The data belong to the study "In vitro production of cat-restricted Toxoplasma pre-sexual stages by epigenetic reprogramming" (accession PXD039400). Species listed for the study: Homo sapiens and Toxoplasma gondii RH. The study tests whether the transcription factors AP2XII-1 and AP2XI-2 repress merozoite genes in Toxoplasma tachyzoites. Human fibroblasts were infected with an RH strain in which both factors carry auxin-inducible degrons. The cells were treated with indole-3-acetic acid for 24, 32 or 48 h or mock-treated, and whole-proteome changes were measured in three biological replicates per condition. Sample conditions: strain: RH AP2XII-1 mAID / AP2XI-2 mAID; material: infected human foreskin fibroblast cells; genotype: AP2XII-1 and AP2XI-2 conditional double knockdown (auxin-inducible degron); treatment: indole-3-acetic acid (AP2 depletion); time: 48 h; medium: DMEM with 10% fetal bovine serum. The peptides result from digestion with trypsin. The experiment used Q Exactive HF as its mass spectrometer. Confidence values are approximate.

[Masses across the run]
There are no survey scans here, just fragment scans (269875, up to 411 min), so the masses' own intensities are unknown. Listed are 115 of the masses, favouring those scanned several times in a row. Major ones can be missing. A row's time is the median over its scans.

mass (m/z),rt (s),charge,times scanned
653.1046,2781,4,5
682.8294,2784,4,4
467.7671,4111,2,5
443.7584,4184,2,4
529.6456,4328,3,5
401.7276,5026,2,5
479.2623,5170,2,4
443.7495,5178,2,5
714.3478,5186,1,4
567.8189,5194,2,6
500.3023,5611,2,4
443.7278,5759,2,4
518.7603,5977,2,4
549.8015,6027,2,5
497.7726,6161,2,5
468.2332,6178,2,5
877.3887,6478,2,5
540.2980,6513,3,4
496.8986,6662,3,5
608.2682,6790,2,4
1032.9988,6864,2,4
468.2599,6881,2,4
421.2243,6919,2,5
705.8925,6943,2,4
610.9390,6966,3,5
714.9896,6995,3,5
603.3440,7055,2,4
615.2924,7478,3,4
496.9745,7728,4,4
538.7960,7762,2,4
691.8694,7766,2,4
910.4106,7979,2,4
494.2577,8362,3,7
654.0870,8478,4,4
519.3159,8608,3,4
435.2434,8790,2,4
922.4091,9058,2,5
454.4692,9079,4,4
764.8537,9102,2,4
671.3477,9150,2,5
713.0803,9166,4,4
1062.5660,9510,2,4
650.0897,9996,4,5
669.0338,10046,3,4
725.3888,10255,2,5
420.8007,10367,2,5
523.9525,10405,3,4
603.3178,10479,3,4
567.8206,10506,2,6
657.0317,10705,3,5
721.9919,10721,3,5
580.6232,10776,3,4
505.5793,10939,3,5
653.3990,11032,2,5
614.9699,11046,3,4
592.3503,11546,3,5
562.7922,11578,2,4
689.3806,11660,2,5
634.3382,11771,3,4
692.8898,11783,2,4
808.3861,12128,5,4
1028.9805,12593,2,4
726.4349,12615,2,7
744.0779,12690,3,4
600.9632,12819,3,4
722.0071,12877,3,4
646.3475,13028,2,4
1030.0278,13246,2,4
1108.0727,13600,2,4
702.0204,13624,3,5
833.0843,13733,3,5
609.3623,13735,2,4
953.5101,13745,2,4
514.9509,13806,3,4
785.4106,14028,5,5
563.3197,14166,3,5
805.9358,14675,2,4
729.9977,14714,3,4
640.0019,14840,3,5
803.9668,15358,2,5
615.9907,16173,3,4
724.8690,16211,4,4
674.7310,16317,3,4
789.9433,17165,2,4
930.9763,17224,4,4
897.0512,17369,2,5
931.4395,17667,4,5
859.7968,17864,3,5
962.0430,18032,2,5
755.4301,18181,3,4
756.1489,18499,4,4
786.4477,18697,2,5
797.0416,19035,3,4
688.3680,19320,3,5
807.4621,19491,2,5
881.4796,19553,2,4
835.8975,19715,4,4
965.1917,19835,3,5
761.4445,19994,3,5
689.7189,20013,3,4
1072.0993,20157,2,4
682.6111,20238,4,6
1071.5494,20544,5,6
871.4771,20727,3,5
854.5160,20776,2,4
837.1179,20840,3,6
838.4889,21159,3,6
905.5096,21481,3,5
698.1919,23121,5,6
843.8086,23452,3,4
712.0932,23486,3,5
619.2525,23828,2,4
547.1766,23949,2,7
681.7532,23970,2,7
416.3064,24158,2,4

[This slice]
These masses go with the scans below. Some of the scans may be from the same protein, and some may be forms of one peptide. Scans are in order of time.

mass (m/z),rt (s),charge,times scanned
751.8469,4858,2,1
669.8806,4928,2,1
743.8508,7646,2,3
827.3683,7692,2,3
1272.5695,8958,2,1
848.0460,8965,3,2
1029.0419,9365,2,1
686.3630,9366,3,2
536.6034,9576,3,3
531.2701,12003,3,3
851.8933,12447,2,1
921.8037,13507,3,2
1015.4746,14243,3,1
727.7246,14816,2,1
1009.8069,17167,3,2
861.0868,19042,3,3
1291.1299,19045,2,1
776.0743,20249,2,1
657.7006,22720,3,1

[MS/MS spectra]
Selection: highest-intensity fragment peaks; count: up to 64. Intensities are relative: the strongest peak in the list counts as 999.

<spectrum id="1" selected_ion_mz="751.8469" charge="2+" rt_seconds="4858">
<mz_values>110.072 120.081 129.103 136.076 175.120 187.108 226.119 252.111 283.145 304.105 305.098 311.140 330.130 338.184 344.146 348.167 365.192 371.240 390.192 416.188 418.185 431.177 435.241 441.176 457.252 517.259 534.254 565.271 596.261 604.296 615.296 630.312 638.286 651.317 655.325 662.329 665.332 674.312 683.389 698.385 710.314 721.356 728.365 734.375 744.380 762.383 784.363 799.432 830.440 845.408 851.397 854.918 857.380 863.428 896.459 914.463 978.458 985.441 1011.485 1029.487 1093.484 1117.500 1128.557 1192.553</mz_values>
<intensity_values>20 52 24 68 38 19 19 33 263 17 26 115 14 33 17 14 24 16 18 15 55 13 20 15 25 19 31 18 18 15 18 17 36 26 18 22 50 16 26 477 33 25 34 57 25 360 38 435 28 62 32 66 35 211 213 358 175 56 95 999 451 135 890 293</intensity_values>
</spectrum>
First choice: FYVDDTPTELM(ox)R (confidence 0.99)
From: glutamate--tRNA ligase (TGRH88_067150, A0A7J6K1C9, Toxoplasma gondii)
Labelled peaks:
175.12 → y1
435.24 → y3
665.33 → y5
762.38 → y6
863.43 → y7
978.46 → y8
1093.48 → y9
1192.55 → y10
311.14 → b2
371.24 → y3-CH4SO
698.39 → y6-CH4SO
744.38 → y6-H2O
799.43 → y7-CH4SO
914.46 → y8-CH4SO
1029.49 → y9-CH4SO
1128.56 → y10-CH4SO
283.15 → a2
330.13 → internal VDD
431.18 → internal VDDT
120.08 → F immonium
136.08 → Y immonium

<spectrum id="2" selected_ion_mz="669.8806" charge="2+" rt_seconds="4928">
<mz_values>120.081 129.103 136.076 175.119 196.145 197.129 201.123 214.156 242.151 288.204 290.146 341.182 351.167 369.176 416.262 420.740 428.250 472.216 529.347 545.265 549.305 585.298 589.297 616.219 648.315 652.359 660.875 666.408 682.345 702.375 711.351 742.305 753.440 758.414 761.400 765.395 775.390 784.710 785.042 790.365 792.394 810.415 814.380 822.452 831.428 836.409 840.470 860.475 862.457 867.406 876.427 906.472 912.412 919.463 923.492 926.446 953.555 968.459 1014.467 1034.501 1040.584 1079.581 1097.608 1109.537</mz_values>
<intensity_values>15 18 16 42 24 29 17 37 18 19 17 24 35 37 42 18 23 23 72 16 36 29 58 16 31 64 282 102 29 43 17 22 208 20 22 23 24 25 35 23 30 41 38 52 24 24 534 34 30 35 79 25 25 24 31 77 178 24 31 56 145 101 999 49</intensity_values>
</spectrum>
First choice: QLGSLSSHLQLR (confidence 0.99)
From: glutamate--tRNA ligase (TGRH88_067150, A0A7J6K1C9, Toxoplasma gondii)
Labelled peaks:
175.12 → y1
288.20 → y2
416.26 → y3
529.35 → y4
666.41 → y5
753.44 → y6
840.47 → y7
420.74 → y7++
953.56 → y8
1040.58 → y9
1097.61 → y10
549.31 → y10++
242.15 → b2
810.42 → b8
923.49 → b9
822.45 → y7-H2O
369.18 → b4-NH3
906.47 → b9-NH3
214.16 → a2
660.88 → parent-H2O++
201.12 → internal SL

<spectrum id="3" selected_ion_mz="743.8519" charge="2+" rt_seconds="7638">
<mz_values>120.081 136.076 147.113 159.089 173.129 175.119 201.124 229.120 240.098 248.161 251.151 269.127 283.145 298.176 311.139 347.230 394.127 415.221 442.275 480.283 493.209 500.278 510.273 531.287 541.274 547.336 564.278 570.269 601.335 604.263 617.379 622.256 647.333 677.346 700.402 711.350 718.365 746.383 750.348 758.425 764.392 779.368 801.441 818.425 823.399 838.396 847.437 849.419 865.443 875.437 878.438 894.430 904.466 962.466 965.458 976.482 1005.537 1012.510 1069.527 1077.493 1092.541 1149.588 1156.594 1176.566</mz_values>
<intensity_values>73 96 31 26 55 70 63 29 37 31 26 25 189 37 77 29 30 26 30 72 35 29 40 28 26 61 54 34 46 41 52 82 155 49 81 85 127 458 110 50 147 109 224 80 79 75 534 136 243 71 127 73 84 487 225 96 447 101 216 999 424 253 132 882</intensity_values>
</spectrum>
Relative to scan 1, the neutral mass is about 15.99 Da lighter. The peaks in common include that scan's b2 and y1. Moved by the same mass: that scan's y6 to 746.38, y7 to 847.44, y8 to 962.47, y9 to 1077.49, y10 to 1176.57.
First choice: FYVDDTPTELMR (confidence 0.99)
From: glutamate--tRNA ligase (TGRH88_067150, A0A7J6K1C9, Toxoplasma gondii)
Labelled peaks:
175.12 → y1
746.38 → y6
847.44 → y7
962.47 → y8
1077.49 → y9
1176.57 → y10
311.14 → b2
415.22 → y7-H2O++
622.26 → b5-H2O
283.15 → a2
120.08 → F immonium
136.08 → Y immonium

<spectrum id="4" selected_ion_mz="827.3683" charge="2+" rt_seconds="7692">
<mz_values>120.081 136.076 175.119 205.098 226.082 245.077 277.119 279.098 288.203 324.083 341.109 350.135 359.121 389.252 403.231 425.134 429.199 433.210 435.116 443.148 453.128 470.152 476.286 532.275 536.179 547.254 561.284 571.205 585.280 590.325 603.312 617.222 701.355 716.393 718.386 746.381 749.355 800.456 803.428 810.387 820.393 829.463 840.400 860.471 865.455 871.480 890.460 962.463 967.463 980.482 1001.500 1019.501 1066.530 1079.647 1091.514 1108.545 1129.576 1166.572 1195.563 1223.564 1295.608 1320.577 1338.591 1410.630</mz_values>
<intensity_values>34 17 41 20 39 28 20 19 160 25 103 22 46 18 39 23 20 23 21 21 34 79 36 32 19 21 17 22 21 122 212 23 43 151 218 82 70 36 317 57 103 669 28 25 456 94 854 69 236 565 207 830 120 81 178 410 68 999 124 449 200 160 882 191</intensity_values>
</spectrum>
First choice: ENDEFESSIAEDLR (confidence 0.99)
From: glutamate--tRNA ligase (TGRH88_067150, A0A7J6K1C9, Toxoplasma gondii)
Labelled peaks:
175.12 → y1
288.20 → y2
403.23 → y3
532.28 → y4
603.31 → y5
716.39 → y6
803.43 → y7
890.46 → y8
1019.50 → y9
1166.57 → y10
1295.61 → y11
1410.63 → y12
359.12 → b3
1001.50 → y9-H2O
226.08 → b2-H2O
341.11 → b3-H2O
470.15 → b4-H2O
617.22 → b5-H2O
245.08 → internal DE
277.12 → internal EF
429.20 → internal IAED
120.08 → F immonium

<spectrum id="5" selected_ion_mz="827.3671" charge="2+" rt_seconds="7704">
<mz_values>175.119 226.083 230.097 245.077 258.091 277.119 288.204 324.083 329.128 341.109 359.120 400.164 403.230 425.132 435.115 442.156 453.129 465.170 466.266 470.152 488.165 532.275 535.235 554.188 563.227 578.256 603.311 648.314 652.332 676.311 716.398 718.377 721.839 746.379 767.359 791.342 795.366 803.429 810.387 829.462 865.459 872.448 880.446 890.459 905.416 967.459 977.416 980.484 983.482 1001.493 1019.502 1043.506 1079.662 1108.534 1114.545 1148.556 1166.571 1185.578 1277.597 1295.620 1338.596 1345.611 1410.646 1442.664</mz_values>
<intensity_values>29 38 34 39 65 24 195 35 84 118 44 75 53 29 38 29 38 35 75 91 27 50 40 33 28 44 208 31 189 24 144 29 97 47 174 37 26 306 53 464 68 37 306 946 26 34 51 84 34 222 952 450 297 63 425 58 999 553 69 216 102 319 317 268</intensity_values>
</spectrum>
The same precursor as scan 4 and at about the same time. Recurring here: scan 4's y5, y6, y7, y8, y9, y10, y11 and y12.
First choice: ENDEFESSIAEDLR (confidence 0.99)
From: glutamate--tRNA ligase (TGRH88_067150, A0A7J6K1C9, Toxoplasma gondii)
Labelled peaks:
175.12 → y1
288.20 → y2
403.23 → y3
532.28 → y4
603.31 → y5
716.40 → y6
803.43 → y7
890.46 → y8
1019.50 → y9
1166.57 → y10
1295.62 → y11
648.31 → y11++
1410.65 → y12
359.12 → b3
488.17 → b4
872.45 → y8-H2O
1001.49 → y9-H2O
1148.56 → y10-H2O
1277.60 → y11-H2O
226.08 → b2-H2O
341.11 → b3-H2O
470.15 → b4-H2O
245.08 → internal DE
277.12 → internal EF

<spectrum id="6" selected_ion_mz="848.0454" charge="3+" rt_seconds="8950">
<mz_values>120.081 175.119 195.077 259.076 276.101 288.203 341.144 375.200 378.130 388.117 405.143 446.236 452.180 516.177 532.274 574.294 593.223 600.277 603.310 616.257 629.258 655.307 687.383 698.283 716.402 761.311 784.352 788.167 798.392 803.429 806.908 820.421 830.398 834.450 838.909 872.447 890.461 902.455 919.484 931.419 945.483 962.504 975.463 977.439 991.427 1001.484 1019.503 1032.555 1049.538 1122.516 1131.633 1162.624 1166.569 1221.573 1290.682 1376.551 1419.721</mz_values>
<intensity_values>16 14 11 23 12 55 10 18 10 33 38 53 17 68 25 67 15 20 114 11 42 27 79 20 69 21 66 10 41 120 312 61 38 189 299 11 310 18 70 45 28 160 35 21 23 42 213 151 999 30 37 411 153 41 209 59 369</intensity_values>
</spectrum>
Compared with scan 4, this peptide measures about 888.39 Da heavier. The peaks in common include that scan's y2, y4, y5, y6, y7, y8, y9 and y10.
First choice: FDDTNPAKENDEFESSIAEDLR (confidence 0.99)
From: glutamate--tRNA ligase (TGRH88_067150, A0A7J6K1C9, Toxoplasma gondii)
Labelled peaks:
175.12 → y1
288.20 → y2
532.27 → y4
603.31 → y5
716.40 → y6
803.43 → y7
890.46 → y8
1019.50 → y9
1166.57 → y10
975.46 → y17++
378.13 → b3
593.22 → b5
761.31 → b7
1376.55 → b12
872.45 → y8-H2O
1001.48 → y9-H2O
655.31 → internal PAKEND
120.08 → F immonium

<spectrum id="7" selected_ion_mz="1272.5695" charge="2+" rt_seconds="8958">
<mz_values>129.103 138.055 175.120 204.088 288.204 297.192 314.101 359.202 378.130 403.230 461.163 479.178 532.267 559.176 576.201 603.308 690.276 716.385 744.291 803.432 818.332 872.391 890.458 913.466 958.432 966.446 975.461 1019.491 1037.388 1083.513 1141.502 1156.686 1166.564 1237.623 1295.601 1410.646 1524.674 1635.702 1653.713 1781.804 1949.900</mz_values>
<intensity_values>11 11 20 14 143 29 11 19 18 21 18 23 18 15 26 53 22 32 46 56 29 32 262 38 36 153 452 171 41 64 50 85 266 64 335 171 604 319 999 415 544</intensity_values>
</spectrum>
First choice: FDDTNPAKENDEFESSIAEDLR as its M+2 isotope (confidence 0.95)
From: glutamate--tRNA ligase (TGRH88_067150, A0A7J6K1C9, Toxoplasma gondii)
Labelled peaks:
175.12 → y1
288.20 → y2
403.23 → y3
532.27 → y4
603.31 → y5
716.39 → y6
803.43 → y7
890.46 → y8
1019.49 → y9
1166.56 → y10
1295.60 → y11
1410.65 → y12
1524.67 → y13
1653.71 → y14
1781.80 → y15
1949.90 → y17
975.46 → y17++
378.13 → b3
479.18 → b4
690.28 → b6
1635.70 → y14-H2O
966.45 → y17-H2O++
461.16 → b4-H2O
576.20 → b5-NH3
744.29 → b7-NH3
872.39 → b8-NH3
818.33 → b14-NH3++
297.19 → internal PAK

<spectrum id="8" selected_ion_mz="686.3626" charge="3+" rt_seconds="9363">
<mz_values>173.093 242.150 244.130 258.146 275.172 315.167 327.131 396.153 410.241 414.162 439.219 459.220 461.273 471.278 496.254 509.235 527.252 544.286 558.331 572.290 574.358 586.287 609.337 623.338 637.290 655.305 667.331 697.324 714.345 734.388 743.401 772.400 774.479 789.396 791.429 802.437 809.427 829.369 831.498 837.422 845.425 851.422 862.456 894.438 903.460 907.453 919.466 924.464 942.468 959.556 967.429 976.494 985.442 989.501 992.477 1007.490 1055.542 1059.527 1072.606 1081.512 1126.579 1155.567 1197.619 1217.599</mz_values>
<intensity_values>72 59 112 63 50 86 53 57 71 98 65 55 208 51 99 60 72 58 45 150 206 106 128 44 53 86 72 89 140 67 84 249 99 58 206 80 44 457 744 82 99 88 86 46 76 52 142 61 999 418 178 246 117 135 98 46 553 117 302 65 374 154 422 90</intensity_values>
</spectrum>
First choice: GLAAC(cam)VPDNSLQGSLLSVQK (confidence 0.90)
From: glutamate--tRNA ligase (TGRH88_067150, A0A7J6K1C9, Toxoplasma gondii)
Labelled peaks:
275.17 → y2
461.27 → y4
574.36 → y5
774.48 → y7
831.50 → y8
959.56 → y9
743.40 → y14++
242.15 → b3
572.29 → b6
985.44 → b10
258.15 → y2-NH3
471.28 → y9-H2O++
967.43 → b10-H2O
1081.51 → b11-NH3
315.17 → internal NSL
327.13 → internal PDN
414.16 → internal PDNS
527.25 → internal PDNSL
655.31 → internal PDNSLQ

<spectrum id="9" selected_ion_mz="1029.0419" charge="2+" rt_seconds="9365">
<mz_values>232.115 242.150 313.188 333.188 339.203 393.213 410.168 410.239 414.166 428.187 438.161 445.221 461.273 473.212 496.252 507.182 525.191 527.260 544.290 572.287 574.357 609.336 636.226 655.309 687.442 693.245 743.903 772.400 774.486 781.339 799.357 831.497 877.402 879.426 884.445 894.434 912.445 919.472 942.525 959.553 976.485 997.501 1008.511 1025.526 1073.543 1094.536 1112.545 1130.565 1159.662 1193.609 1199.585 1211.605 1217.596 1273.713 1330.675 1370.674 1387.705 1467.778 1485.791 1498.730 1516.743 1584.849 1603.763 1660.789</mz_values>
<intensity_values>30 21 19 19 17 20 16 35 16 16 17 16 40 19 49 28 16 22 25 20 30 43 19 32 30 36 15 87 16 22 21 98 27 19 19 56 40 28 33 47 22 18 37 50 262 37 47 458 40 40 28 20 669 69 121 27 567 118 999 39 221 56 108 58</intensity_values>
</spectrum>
Same neutral mass as scan 8, at another charge and at about the same time. The peaks in common include that scan's b3, b6, y4, y5, y8 and y9.
First choice: GLAAC(cam)VPDNSLQGSLLSVQK (confidence 0.99)
From: glutamate--tRNA ligase (TGRH88_067150, A0A7J6K1C9, Toxoplasma gondii)
Labelled peaks:
461.27 → y4
574.36 → y5
687.44 → y6
831.50 → y8
959.55 → y9
1159.66 → y11
1273.71 → y12
1485.79 → y14
1584.85 → y15
242.15 → b3
313.19 → b4
572.29 → b6
942.53 → y9-NH3
1467.78 → y14-H2O
544.29 → a6
655.31 → internal PDNSLQ
Probable second peptide in the scan: EDGPGSEGLSGPGFYLYTGR/2 at m/z 1029.98, with y3 333.19, y4 496.25, y5 609.34, y6 772.40, y7 919.47, y8 976.49, y9 1073.54, y10 1130.57, y11 1217.60, y12 1330.68, y13 1387.71, y14 1516.74, y16 1660.79

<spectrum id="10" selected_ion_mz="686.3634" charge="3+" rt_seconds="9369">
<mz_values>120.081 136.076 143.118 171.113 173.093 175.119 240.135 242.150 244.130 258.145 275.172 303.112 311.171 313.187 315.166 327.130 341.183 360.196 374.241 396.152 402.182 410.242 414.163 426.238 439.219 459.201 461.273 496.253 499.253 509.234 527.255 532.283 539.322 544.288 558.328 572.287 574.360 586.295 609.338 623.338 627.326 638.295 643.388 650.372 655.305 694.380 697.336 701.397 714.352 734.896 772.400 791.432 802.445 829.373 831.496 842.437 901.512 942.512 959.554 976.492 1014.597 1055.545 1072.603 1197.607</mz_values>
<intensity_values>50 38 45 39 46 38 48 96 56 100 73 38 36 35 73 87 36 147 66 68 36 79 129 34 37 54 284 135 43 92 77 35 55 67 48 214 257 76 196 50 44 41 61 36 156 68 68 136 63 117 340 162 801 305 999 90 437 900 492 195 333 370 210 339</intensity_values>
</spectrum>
The same neutral mass as scan 9, in a different charge state and at about the same time. Recurring here: that scan's b3, b4, b6, y4, y5, y8 and y9.
First choice: GLAAC(cam)VPDNSLQGSLLSVQK (confidence 0.99)
From: glutamate--tRNA ligase (TGRH88_067150, A0A7J6K1C9, Toxoplasma gondii)
Labelled peaks:
275.17 → y2
374.24 → y3
461.27 → y4
574.36 → y5
831.50 → y8
959.55 → y9
171.11 → b2
242.15 → b3
313.19 → b4
572.29 → b6
258.15 → y2-NH3
143.12 → a2
303.11 → internal AAC(cam)
315.17 → internal NSL
327.13 → internal PDN
402.18 → internal AAC(cam)V
414.16 → internal PDNS
655.31 → internal PDNSLQ

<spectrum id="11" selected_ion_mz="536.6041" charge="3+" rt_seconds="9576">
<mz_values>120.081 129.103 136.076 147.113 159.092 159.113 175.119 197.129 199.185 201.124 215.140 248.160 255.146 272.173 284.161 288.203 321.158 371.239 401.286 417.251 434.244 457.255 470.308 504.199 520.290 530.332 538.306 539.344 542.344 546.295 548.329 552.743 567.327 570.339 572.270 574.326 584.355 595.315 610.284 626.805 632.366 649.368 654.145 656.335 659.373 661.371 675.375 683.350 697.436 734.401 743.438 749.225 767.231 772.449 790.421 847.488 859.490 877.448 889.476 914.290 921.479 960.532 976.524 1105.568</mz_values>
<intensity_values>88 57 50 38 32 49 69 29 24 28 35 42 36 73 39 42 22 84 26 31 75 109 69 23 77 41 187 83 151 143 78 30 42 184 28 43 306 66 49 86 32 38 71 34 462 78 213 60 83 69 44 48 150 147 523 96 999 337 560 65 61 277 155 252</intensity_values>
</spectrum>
First choice: AGNLM(ox)EWDKLWTK (confidence 0.90)
From: glutamate--tRNA ligase (TGRH88_067150, A0A7J6K1C9, Toxoplasma gondii)
Labelled peaks:
147.11 → y1
248.16 → y2
434.24 → y3
976.52 → y7
1105.57 → y8
626.81 → y9++
683.35 → y10++
129.10 → y1-H2O
159.09 → W immonium

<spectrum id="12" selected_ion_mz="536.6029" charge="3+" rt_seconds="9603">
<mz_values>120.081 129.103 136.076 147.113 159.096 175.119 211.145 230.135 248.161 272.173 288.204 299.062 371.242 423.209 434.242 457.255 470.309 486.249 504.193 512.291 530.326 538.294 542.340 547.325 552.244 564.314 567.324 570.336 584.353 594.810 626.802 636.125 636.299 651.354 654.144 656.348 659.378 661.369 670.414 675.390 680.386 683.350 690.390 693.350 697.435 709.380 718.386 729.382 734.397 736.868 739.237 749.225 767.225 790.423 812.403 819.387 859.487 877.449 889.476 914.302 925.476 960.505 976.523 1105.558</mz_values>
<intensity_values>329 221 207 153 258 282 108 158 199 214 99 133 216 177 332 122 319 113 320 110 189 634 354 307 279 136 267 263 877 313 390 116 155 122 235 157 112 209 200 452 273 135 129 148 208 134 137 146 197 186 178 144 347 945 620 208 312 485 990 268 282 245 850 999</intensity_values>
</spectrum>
Same precursor as scan 11 and at about the same time. Shared peaks include that scan's y1, y2, y3, y7, y8, y9++ and y10++.
First choice: AGNLM(ox)EWDKLWTK (confidence 0.99)
From: glutamate--tRNA ligase (TGRH88_067150, A0A7J6K1C9, Toxoplasma gondii)
Labelled peaks:
147.11 → y1
248.16 → y2
434.24 → y3
547.33 → y4
976.52 → y7
1105.56 → y8
626.80 → y9++
683.35 → y10++
129.10 → y1-H2O
594.81 → y9-CH4SO++

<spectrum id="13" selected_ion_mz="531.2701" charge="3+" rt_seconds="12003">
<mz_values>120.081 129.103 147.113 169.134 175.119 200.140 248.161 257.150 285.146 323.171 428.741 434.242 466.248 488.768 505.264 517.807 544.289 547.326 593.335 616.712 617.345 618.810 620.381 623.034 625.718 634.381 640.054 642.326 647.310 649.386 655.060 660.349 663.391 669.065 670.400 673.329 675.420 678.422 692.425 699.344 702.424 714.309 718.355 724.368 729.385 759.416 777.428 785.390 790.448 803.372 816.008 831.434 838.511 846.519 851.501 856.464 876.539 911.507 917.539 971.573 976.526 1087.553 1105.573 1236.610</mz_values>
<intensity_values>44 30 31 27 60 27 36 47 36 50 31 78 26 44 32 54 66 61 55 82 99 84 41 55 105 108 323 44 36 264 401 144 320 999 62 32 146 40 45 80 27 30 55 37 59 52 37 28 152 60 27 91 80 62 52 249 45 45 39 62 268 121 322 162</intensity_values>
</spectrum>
Compared with scan 12, this peptide measures about 16.00 Da lighter. Recurring here: scan 12's y1, y2, y3, y4, y7 and y8. Shifted by that mass, divided by the ion's charge: that scan's y9++ to 618.81.
First choice: AGNLMEWDKLWTK (confidence 0.99)
From: glutamate--tRNA ligase (TGRH88_067150, A0A7J6K1C9, Toxoplasma gondii)
Labelled peaks:
147.11 → y1
248.16 → y2
434.24 → y3
547.33 → y4
675.42 → y5
790.45 → y6
976.53 → y7
488.77 → y7++
1105.57 → y8
1236.61 → y9
618.81 → y9++
129.10 → y1-H2O
1087.55 → y8-H2O
544.29 → y8-H2O++

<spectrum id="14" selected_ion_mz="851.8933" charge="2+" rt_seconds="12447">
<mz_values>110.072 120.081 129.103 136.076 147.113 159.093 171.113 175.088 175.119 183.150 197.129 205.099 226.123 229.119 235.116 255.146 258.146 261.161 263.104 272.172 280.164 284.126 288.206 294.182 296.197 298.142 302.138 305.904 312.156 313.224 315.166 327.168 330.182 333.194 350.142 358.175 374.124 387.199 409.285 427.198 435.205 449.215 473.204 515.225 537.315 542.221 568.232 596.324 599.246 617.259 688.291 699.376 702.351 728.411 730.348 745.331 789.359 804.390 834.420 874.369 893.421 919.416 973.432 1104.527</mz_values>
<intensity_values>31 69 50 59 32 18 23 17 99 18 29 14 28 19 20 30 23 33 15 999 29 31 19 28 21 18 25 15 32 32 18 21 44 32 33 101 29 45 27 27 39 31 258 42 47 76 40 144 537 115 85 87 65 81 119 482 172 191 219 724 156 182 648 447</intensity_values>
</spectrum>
First choice: (pyro)-QFVDSGLVEGWDDPR (confidence 0.99)
From: glutamate--tRNA ligase (TGRH88_067150, A0A7J6K1C9, Toxoplasma gondii)
Labelled peaks:
175.12 → y1
272.17 → y2
387.20 → y3
745.33 → y6
874.37 → y7
973.43 → y8
358.18 → b3
473.20 → b4
617.26 → b6
730.35 → b7
255.15 → y2-NH3
542.22 → b5-H2O
599.25 → b6-H2O
330.18 → a3
702.35 → a7
171.11 → internal GL
229.12 → internal VE
258.15 → internal SGL
284.13 → internal VDS-H2O
302.14 → internal VDS
120.08 → F immonium
159.09 → W immonium

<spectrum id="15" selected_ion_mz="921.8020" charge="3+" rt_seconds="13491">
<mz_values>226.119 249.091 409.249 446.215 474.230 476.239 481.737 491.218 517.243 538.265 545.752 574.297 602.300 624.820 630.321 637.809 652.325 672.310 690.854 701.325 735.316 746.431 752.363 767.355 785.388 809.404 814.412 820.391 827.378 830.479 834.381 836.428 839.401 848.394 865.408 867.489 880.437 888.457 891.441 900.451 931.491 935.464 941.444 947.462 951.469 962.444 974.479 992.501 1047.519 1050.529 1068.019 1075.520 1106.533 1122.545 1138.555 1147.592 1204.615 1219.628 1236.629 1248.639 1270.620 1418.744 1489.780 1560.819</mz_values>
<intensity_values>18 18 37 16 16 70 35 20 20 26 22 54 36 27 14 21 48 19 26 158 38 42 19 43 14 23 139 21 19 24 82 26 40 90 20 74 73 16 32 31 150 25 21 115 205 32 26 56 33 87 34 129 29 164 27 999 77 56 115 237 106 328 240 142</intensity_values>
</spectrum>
First choice: IPQYQW(diox)VQQAAGLTPVHIYEFSR (confidence 0.90)
From: glutamate--tRNA ligase (TGRH88_067150, A0A7J6K1C9, Toxoplasma gondii)
Labelled peaks:
538.27 → y4
701.33 → y5
814.41 → y6
951.47 → y7
476.24 → y7++
1050.53 → y8
1147.59 → y9
574.30 → y9++
1248.64 → y10
624.82 → y10++
1418.74 → y12
1489.78 → y13
1560.82 → y14
630.32 → b5
848.39 → b6
947.46 → b7
1075.52 → b8
836.43 → y15-NH3++
900.45 → y16-NH3++
1047.52 → a8
226.12 → internal PQ
517.24 → internal PQYQ
834.38 → internal PQYQW(diox)V

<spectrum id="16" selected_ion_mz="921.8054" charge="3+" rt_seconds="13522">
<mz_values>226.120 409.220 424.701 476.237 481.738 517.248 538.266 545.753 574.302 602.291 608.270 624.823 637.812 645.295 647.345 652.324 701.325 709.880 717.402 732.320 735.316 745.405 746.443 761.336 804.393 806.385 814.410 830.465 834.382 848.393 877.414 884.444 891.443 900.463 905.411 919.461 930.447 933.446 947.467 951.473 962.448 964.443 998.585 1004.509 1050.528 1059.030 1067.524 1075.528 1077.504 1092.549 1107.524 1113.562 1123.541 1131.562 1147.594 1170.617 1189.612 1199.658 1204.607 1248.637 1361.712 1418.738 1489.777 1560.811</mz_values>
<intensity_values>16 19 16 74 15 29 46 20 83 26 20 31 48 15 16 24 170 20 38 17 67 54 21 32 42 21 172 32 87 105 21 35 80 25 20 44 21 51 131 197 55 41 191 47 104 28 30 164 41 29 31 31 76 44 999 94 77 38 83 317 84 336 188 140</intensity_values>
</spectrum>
Same precursor as scan 15. Recurring here: scan 15's y8, y9, y9++, y10, y10++, y12, y13 and y14.
First choice: IPQYQW(diox)VQQAAGLTPVHIYEFSR (confidence 0.85)
From: glutamate--tRNA ligase (TGRH88_067150, A0A7J6K1C9, Toxoplasma gondii)
Labelled peaks:
409.22 → y3
538.27 → y4
701.33 → y5
814.41 → y6
951.47 → y7
476.24 → y7++
1050.53 → y8
1147.59 → y9
574.30 → y9++
1248.64 → y10
624.82 → y10++
1361.71 → y11
1418.74 → y12
709.88 → y12++
1489.78 → y13
745.41 → y13++
1560.81 → y14
1067.52 → y18++
1131.56 → y19++
848.39 → b6
947.47 → b7
1075.53 → b8
1113.56 → b19++
933.45 → y7-H2O
900.46 → y16-NH3++
1059.03 → y18-NH3++
1204.61 → y20-NH3++
930.45 → b7-NH3
919.46 → a7
226.12 → internal PQ
834.38 → internal PQYQW(diox)V

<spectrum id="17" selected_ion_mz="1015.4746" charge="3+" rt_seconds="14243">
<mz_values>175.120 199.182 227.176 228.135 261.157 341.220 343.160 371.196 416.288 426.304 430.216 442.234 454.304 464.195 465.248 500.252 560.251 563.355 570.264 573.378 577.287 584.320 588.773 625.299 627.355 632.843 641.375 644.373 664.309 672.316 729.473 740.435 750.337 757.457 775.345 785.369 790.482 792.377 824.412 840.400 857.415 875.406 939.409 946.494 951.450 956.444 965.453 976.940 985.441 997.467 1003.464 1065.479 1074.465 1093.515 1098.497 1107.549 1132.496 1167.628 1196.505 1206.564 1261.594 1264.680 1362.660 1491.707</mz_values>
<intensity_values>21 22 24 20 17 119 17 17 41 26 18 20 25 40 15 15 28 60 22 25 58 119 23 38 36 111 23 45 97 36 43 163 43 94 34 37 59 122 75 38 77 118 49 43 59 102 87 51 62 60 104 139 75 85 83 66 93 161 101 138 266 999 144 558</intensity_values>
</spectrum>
First choice: LLNVEWAAISHTSDYFEQM(ox)QSLC(cam)ER as its M+1 isotope (confidence 0.90)
From: glutamate--tRNA ligase (TGRH88_067150, A0A7J6K1C9, Toxoplasma gondii)
Labelled peaks:
175.12 → y1
464.20 → y3
577.29 → y4
664.31 → y5
792.38 → y6
939.41 → y7
1196.51 → y9
227.18 → b2
341.22 → b3
560.25 → y4-NH3
775.35 → y6-NH3
875.41 → y7-CH4SO
1003.46 → y8-CH4SO
199.18 → a2

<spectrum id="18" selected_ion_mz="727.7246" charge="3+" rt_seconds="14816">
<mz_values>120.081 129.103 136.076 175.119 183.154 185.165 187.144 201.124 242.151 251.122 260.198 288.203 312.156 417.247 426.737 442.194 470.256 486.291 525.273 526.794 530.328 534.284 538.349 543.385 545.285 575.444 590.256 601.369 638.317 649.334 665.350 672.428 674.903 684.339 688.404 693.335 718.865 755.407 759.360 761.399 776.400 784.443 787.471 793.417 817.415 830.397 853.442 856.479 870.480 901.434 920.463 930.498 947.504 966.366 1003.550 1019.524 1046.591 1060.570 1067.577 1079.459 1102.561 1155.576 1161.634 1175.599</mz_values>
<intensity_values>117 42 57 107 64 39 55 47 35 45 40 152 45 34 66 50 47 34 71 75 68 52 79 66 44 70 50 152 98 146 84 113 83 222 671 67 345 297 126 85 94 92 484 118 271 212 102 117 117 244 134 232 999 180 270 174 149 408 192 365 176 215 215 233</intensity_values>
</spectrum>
First choice: YSPQHPPLVTLC(cam)VSALLER as its M+1 isotope (confidence 0.99)
From: glutamate--tRNA ligase (TGRH88_067150, A0A7J6K1C9, Toxoplasma gondii)
Labelled peaks:
175.12 → y1
417.25 → y3
530.33 → y4
601.37 → y5
688.40 → y6
787.47 → y7
947.50 → y8
1060.57 → y9
1161.63 → y10
784.44 → y14++
920.46 → b8
1019.52 → b9
1102.56 → b10-H2O
817.42 → b15-NH3++
930.50 → b17-NH3++
201.12 → internal VT
136.08 → Y immonium

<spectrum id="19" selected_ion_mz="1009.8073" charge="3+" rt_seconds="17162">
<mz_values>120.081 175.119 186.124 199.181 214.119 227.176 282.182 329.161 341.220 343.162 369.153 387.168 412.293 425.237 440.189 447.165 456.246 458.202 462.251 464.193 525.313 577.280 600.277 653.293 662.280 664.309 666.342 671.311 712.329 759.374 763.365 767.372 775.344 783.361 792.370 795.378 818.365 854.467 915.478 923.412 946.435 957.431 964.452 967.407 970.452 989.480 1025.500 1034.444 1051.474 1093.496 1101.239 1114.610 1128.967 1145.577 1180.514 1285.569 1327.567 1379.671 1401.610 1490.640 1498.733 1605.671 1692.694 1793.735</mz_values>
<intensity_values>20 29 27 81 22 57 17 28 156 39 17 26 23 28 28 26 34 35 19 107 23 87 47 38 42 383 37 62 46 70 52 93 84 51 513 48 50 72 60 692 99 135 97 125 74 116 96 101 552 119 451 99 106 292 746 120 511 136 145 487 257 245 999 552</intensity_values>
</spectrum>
First choice: LLNVEWAAISHTSDYFEQMQSLC(cam)ER (confidence 0.99)
From: glutamate--tRNA ligase (TGRH88_067150, A0A7J6K1C9, Toxoplasma gondii)
Labelled peaks:
175.12 → y1
464.19 → y3
577.28 → y4
664.31 → y5
792.37 → y6
923.41 → y7
1051.47 → y8
1180.51 → y9
1327.57 → y10
1490.64 → y11
1605.67 → y12
1692.69 → y13
1793.74 → y14
227.18 → b2
341.22 → b3
447.17 → y3-NH3
775.34 → y6-NH3
1034.44 → y8-NH3
1285.57 → y21-H2O++
199.18 → a2
186.12 → internal NV-CO
214.12 → internal NV
329.16 → internal WAA
343.16 → internal NVE
387.17 → internal EWA
456.25 → internal LNVE
458.20 → internal EWAA
120.08 → F immonium

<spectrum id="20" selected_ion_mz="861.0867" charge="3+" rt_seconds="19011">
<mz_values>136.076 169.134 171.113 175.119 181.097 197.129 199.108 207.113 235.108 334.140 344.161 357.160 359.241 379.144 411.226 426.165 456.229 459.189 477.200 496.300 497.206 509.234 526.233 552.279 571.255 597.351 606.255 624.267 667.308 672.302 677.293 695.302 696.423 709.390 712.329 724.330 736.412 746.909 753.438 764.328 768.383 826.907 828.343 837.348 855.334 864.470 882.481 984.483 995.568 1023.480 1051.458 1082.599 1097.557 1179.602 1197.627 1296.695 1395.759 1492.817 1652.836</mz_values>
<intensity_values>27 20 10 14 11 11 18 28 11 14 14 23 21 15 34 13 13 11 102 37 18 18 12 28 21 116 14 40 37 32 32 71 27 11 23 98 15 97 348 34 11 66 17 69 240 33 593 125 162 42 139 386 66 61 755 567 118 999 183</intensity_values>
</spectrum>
First choice: AYPTYDFAC(cam)PVVDSIEGVTHALR (confidence 0.99)
From: glutamate--tRNA ligase (TGRH88_067150, A0A7J6K1C9, Toxoplasma gondii)
Labelled peaks:
175.12 → y1
359.24 → y3
496.30 → y4
597.35 → y5
696.42 → y6
753.44 → y7
882.48 → y8
995.57 → y9
1082.60 → y10
1197.63 → y11
1296.70 → y12
1395.76 → y13
1492.82 → y14
746.91 → y14++
1652.84 → y15
235.11 → b2
736.41 → y7-NH3
864.47 → y8-H2O
984.48 → y18-H2O++
207.11 → a2
169.13 → internal PV-CO
171.11 → internal PT-CO
181.10 → internal PT-H2O
197.13 → internal PV
199.11 → internal PT
334.14 → internal DFA
357.16 → internal C(cam)PV
379.14 → internal FAC(cam)
411.23 → internal PVVD
426.17 → internal YDF
456.23 → internal C(cam)PVV
477.20 → internal PTYD
497.21 → internal YDFA
624.27 → internal PTYDF
695.30 → internal PTYDFA
136.08 → Y immonium

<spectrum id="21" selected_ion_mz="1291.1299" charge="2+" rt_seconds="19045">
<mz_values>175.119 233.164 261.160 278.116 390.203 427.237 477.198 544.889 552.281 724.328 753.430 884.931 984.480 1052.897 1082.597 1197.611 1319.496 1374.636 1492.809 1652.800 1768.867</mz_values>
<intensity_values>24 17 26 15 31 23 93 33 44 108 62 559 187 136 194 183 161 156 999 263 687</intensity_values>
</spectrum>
The same neutral mass as scan 20, at another charge. Shared peaks include scan 20's y1, y7, y10, y11 and y14.
First choice: AYPTYDFAC(cam)PVVDSIEGVTHALR (confidence 0.60)
From: glutamate--tRNA ligase (TGRH88_067150, A0A7J6K1C9, Toxoplasma gondii), if the peptide is right
Labelled peaks:
175.12 → y1
753.43 → y7
1082.60 → y10
1197.61 → y11
1492.81 → y14
984.48 → y18-H2O++
477.20 → internal PTYD

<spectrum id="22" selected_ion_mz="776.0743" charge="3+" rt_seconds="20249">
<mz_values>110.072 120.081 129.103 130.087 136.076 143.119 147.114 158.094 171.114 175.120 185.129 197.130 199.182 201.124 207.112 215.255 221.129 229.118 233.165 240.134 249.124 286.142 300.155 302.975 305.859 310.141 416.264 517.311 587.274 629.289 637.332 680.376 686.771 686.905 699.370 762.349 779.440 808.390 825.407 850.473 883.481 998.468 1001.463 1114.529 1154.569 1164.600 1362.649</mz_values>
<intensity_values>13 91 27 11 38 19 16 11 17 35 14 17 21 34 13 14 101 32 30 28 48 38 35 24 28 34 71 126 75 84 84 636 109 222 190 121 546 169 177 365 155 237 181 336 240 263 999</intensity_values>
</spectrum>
First choice: TFLC(cam)GFHLSLADLAVYTQLR as its M+1 isotope (confidence 0.90)
From: glutamate--tRNA ligase (TGRH88_067150, A0A7J6K1C9, Toxoplasma gondii)
Labelled peaks:
175.12 → y1
416.26 → y3
517.31 → y4
680.38 → y5
779.44 → y6
850.47 → y7
249.12 → b2
1362.65 → b12
158.09 → y1-NH3
221.13 → a2
143.12 → internal AV-CO
171.11 → internal AV
185.13 → internal LA
201.12 → internal LS
229.12 → internal DL
300.16 → internal LAD
110.07 → H immonium
120.08 → F immonium
136.08 → Y immonium

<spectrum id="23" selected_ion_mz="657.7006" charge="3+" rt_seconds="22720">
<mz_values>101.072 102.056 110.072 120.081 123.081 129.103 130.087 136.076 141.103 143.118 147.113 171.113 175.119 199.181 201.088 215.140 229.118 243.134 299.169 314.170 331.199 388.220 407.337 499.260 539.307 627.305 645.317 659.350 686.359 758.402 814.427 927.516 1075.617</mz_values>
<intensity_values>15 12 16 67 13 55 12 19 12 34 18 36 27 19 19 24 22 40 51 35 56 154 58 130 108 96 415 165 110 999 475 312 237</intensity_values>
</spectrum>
First choice: GLQVEALLEFILEQGPSK (confidence 0.90)
From: glutamate--tRNA ligase (TGRH88_067150, A0A7J6K1C9, Toxoplasma gondii)
Labelled peaks:
147.11 → y1
331.20 → y3
388.22 → y4
645.32 → y6
758.40 → y7
171.11 → b2
299.17 → b3
129.10 → y1-H2O
130.09 → y1-NH3
314.17 → y3-NH3
499.26 → y5-NH3
627.31 → y6-H2O
143.12 → a2
201.09 → internal EA
215.14 → internal LE-CO
229.12 → internal VE
243.13 → internal LE
101.07 → Q immonium
102.06 → E immonium
120.08 → F immonium

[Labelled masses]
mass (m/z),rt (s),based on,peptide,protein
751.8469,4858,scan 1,FYVDDTPTELM(ox)R,glutamate--tRNA ligase (A0A7J6K1C9)
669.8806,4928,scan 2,QLGSLSSHLQLR,glutamate--tRNA ligase (A0A7J6K1C9)
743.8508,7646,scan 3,FYVDDTPTELMR,glutamate--tRNA ligase (A0A7J6K1C9)
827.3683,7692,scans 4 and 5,ENDEFESSIAEDLR,glutamate--tRNA ligase (A0A7J6K1C9)
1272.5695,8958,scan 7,FDDTNPAKENDEFESSIAEDLR as its M+2 isotope,glutamate--tRNA ligase (A0A7J6K1C9)
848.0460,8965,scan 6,FDDTNPAKENDEFESSIAEDLR,glutamate--tRNA ligase (A0A7J6K1C9)
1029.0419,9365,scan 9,GLAAC(cam)VPDNSLQGSLLSVQK,glutamate--tRNA ligase (A0A7J6K1C9)
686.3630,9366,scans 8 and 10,GLAAC(cam)VPDNSLQGSLLSVQK,glutamate--tRNA ligase (A0A7J6K1C9)
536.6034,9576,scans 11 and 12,AGNLM(ox)EWDKLWTK,glutamate--tRNA ligase (A0A7J6K1C9)
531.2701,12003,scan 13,AGNLMEWDKLWTK,glutamate--tRNA ligase (A0A7J6K1C9)
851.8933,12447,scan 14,(pyro)-QFVDSGLVEGWDDPR,glutamate--tRNA ligase (A0A7J6K1C9)
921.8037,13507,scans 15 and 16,IPQYQW(diox)VQQAAGLTPVHIYEFSR,glutamate--tRNA ligase (A0A7J6K1C9)
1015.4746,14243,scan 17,LLNVEWAAISHTSDYFEQM(ox)QSLC(cam)ER as its M+1 isotope,glutamate--tRNA ligase (A0A7J6K1C9)
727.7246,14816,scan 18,YSPQHPPLVTLC(cam)VSALLER as its M+1 isotope,glutamate--tRNA ligase (A0A7J6K1C9)
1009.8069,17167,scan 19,LLNVEWAAISHTSDYFEQMQSLC(cam)ER,glutamate--tRNA ligase (A0A7J6K1C9)
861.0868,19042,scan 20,AYPTYDFAC(cam)PVVDSIEGVTHALR,glutamate--tRNA ligase (A0A7J6K1C9)
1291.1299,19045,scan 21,AYPTYDFAC(cam)PVVDSIEGVTHALR (uncertain),"glutamate--tRNA ligase (A0A7J6K1C9), if the peptide is right"
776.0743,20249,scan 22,TFLC(cam)GFHLSLADLAVYTQLR as its M+1 isotope,glutamate--tRNA ligase (A0A7J6K1C9)
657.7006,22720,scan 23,GLQVEALLEFILEQGPSK,glutamate--tRNA ligase (A0A7J6K1C9)

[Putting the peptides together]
- Scans 1, 2, 3, 4, 5, 6, 7, 8, 9, 10, 11, 12, 13, 14, 15, 16, 17, 18, 19, 20, 22 and 23: 13 peptides of glutamate--tRNA ligase (TGRH88_067150, A0A7J6K1C9, Toxoplasma gondii). These scans cover residues 6-44, 110-141, 281-327, 334-345, 419-441, 449-471, 486-500 and 511-541 of its 774 residues. Scan 21 may belong here too.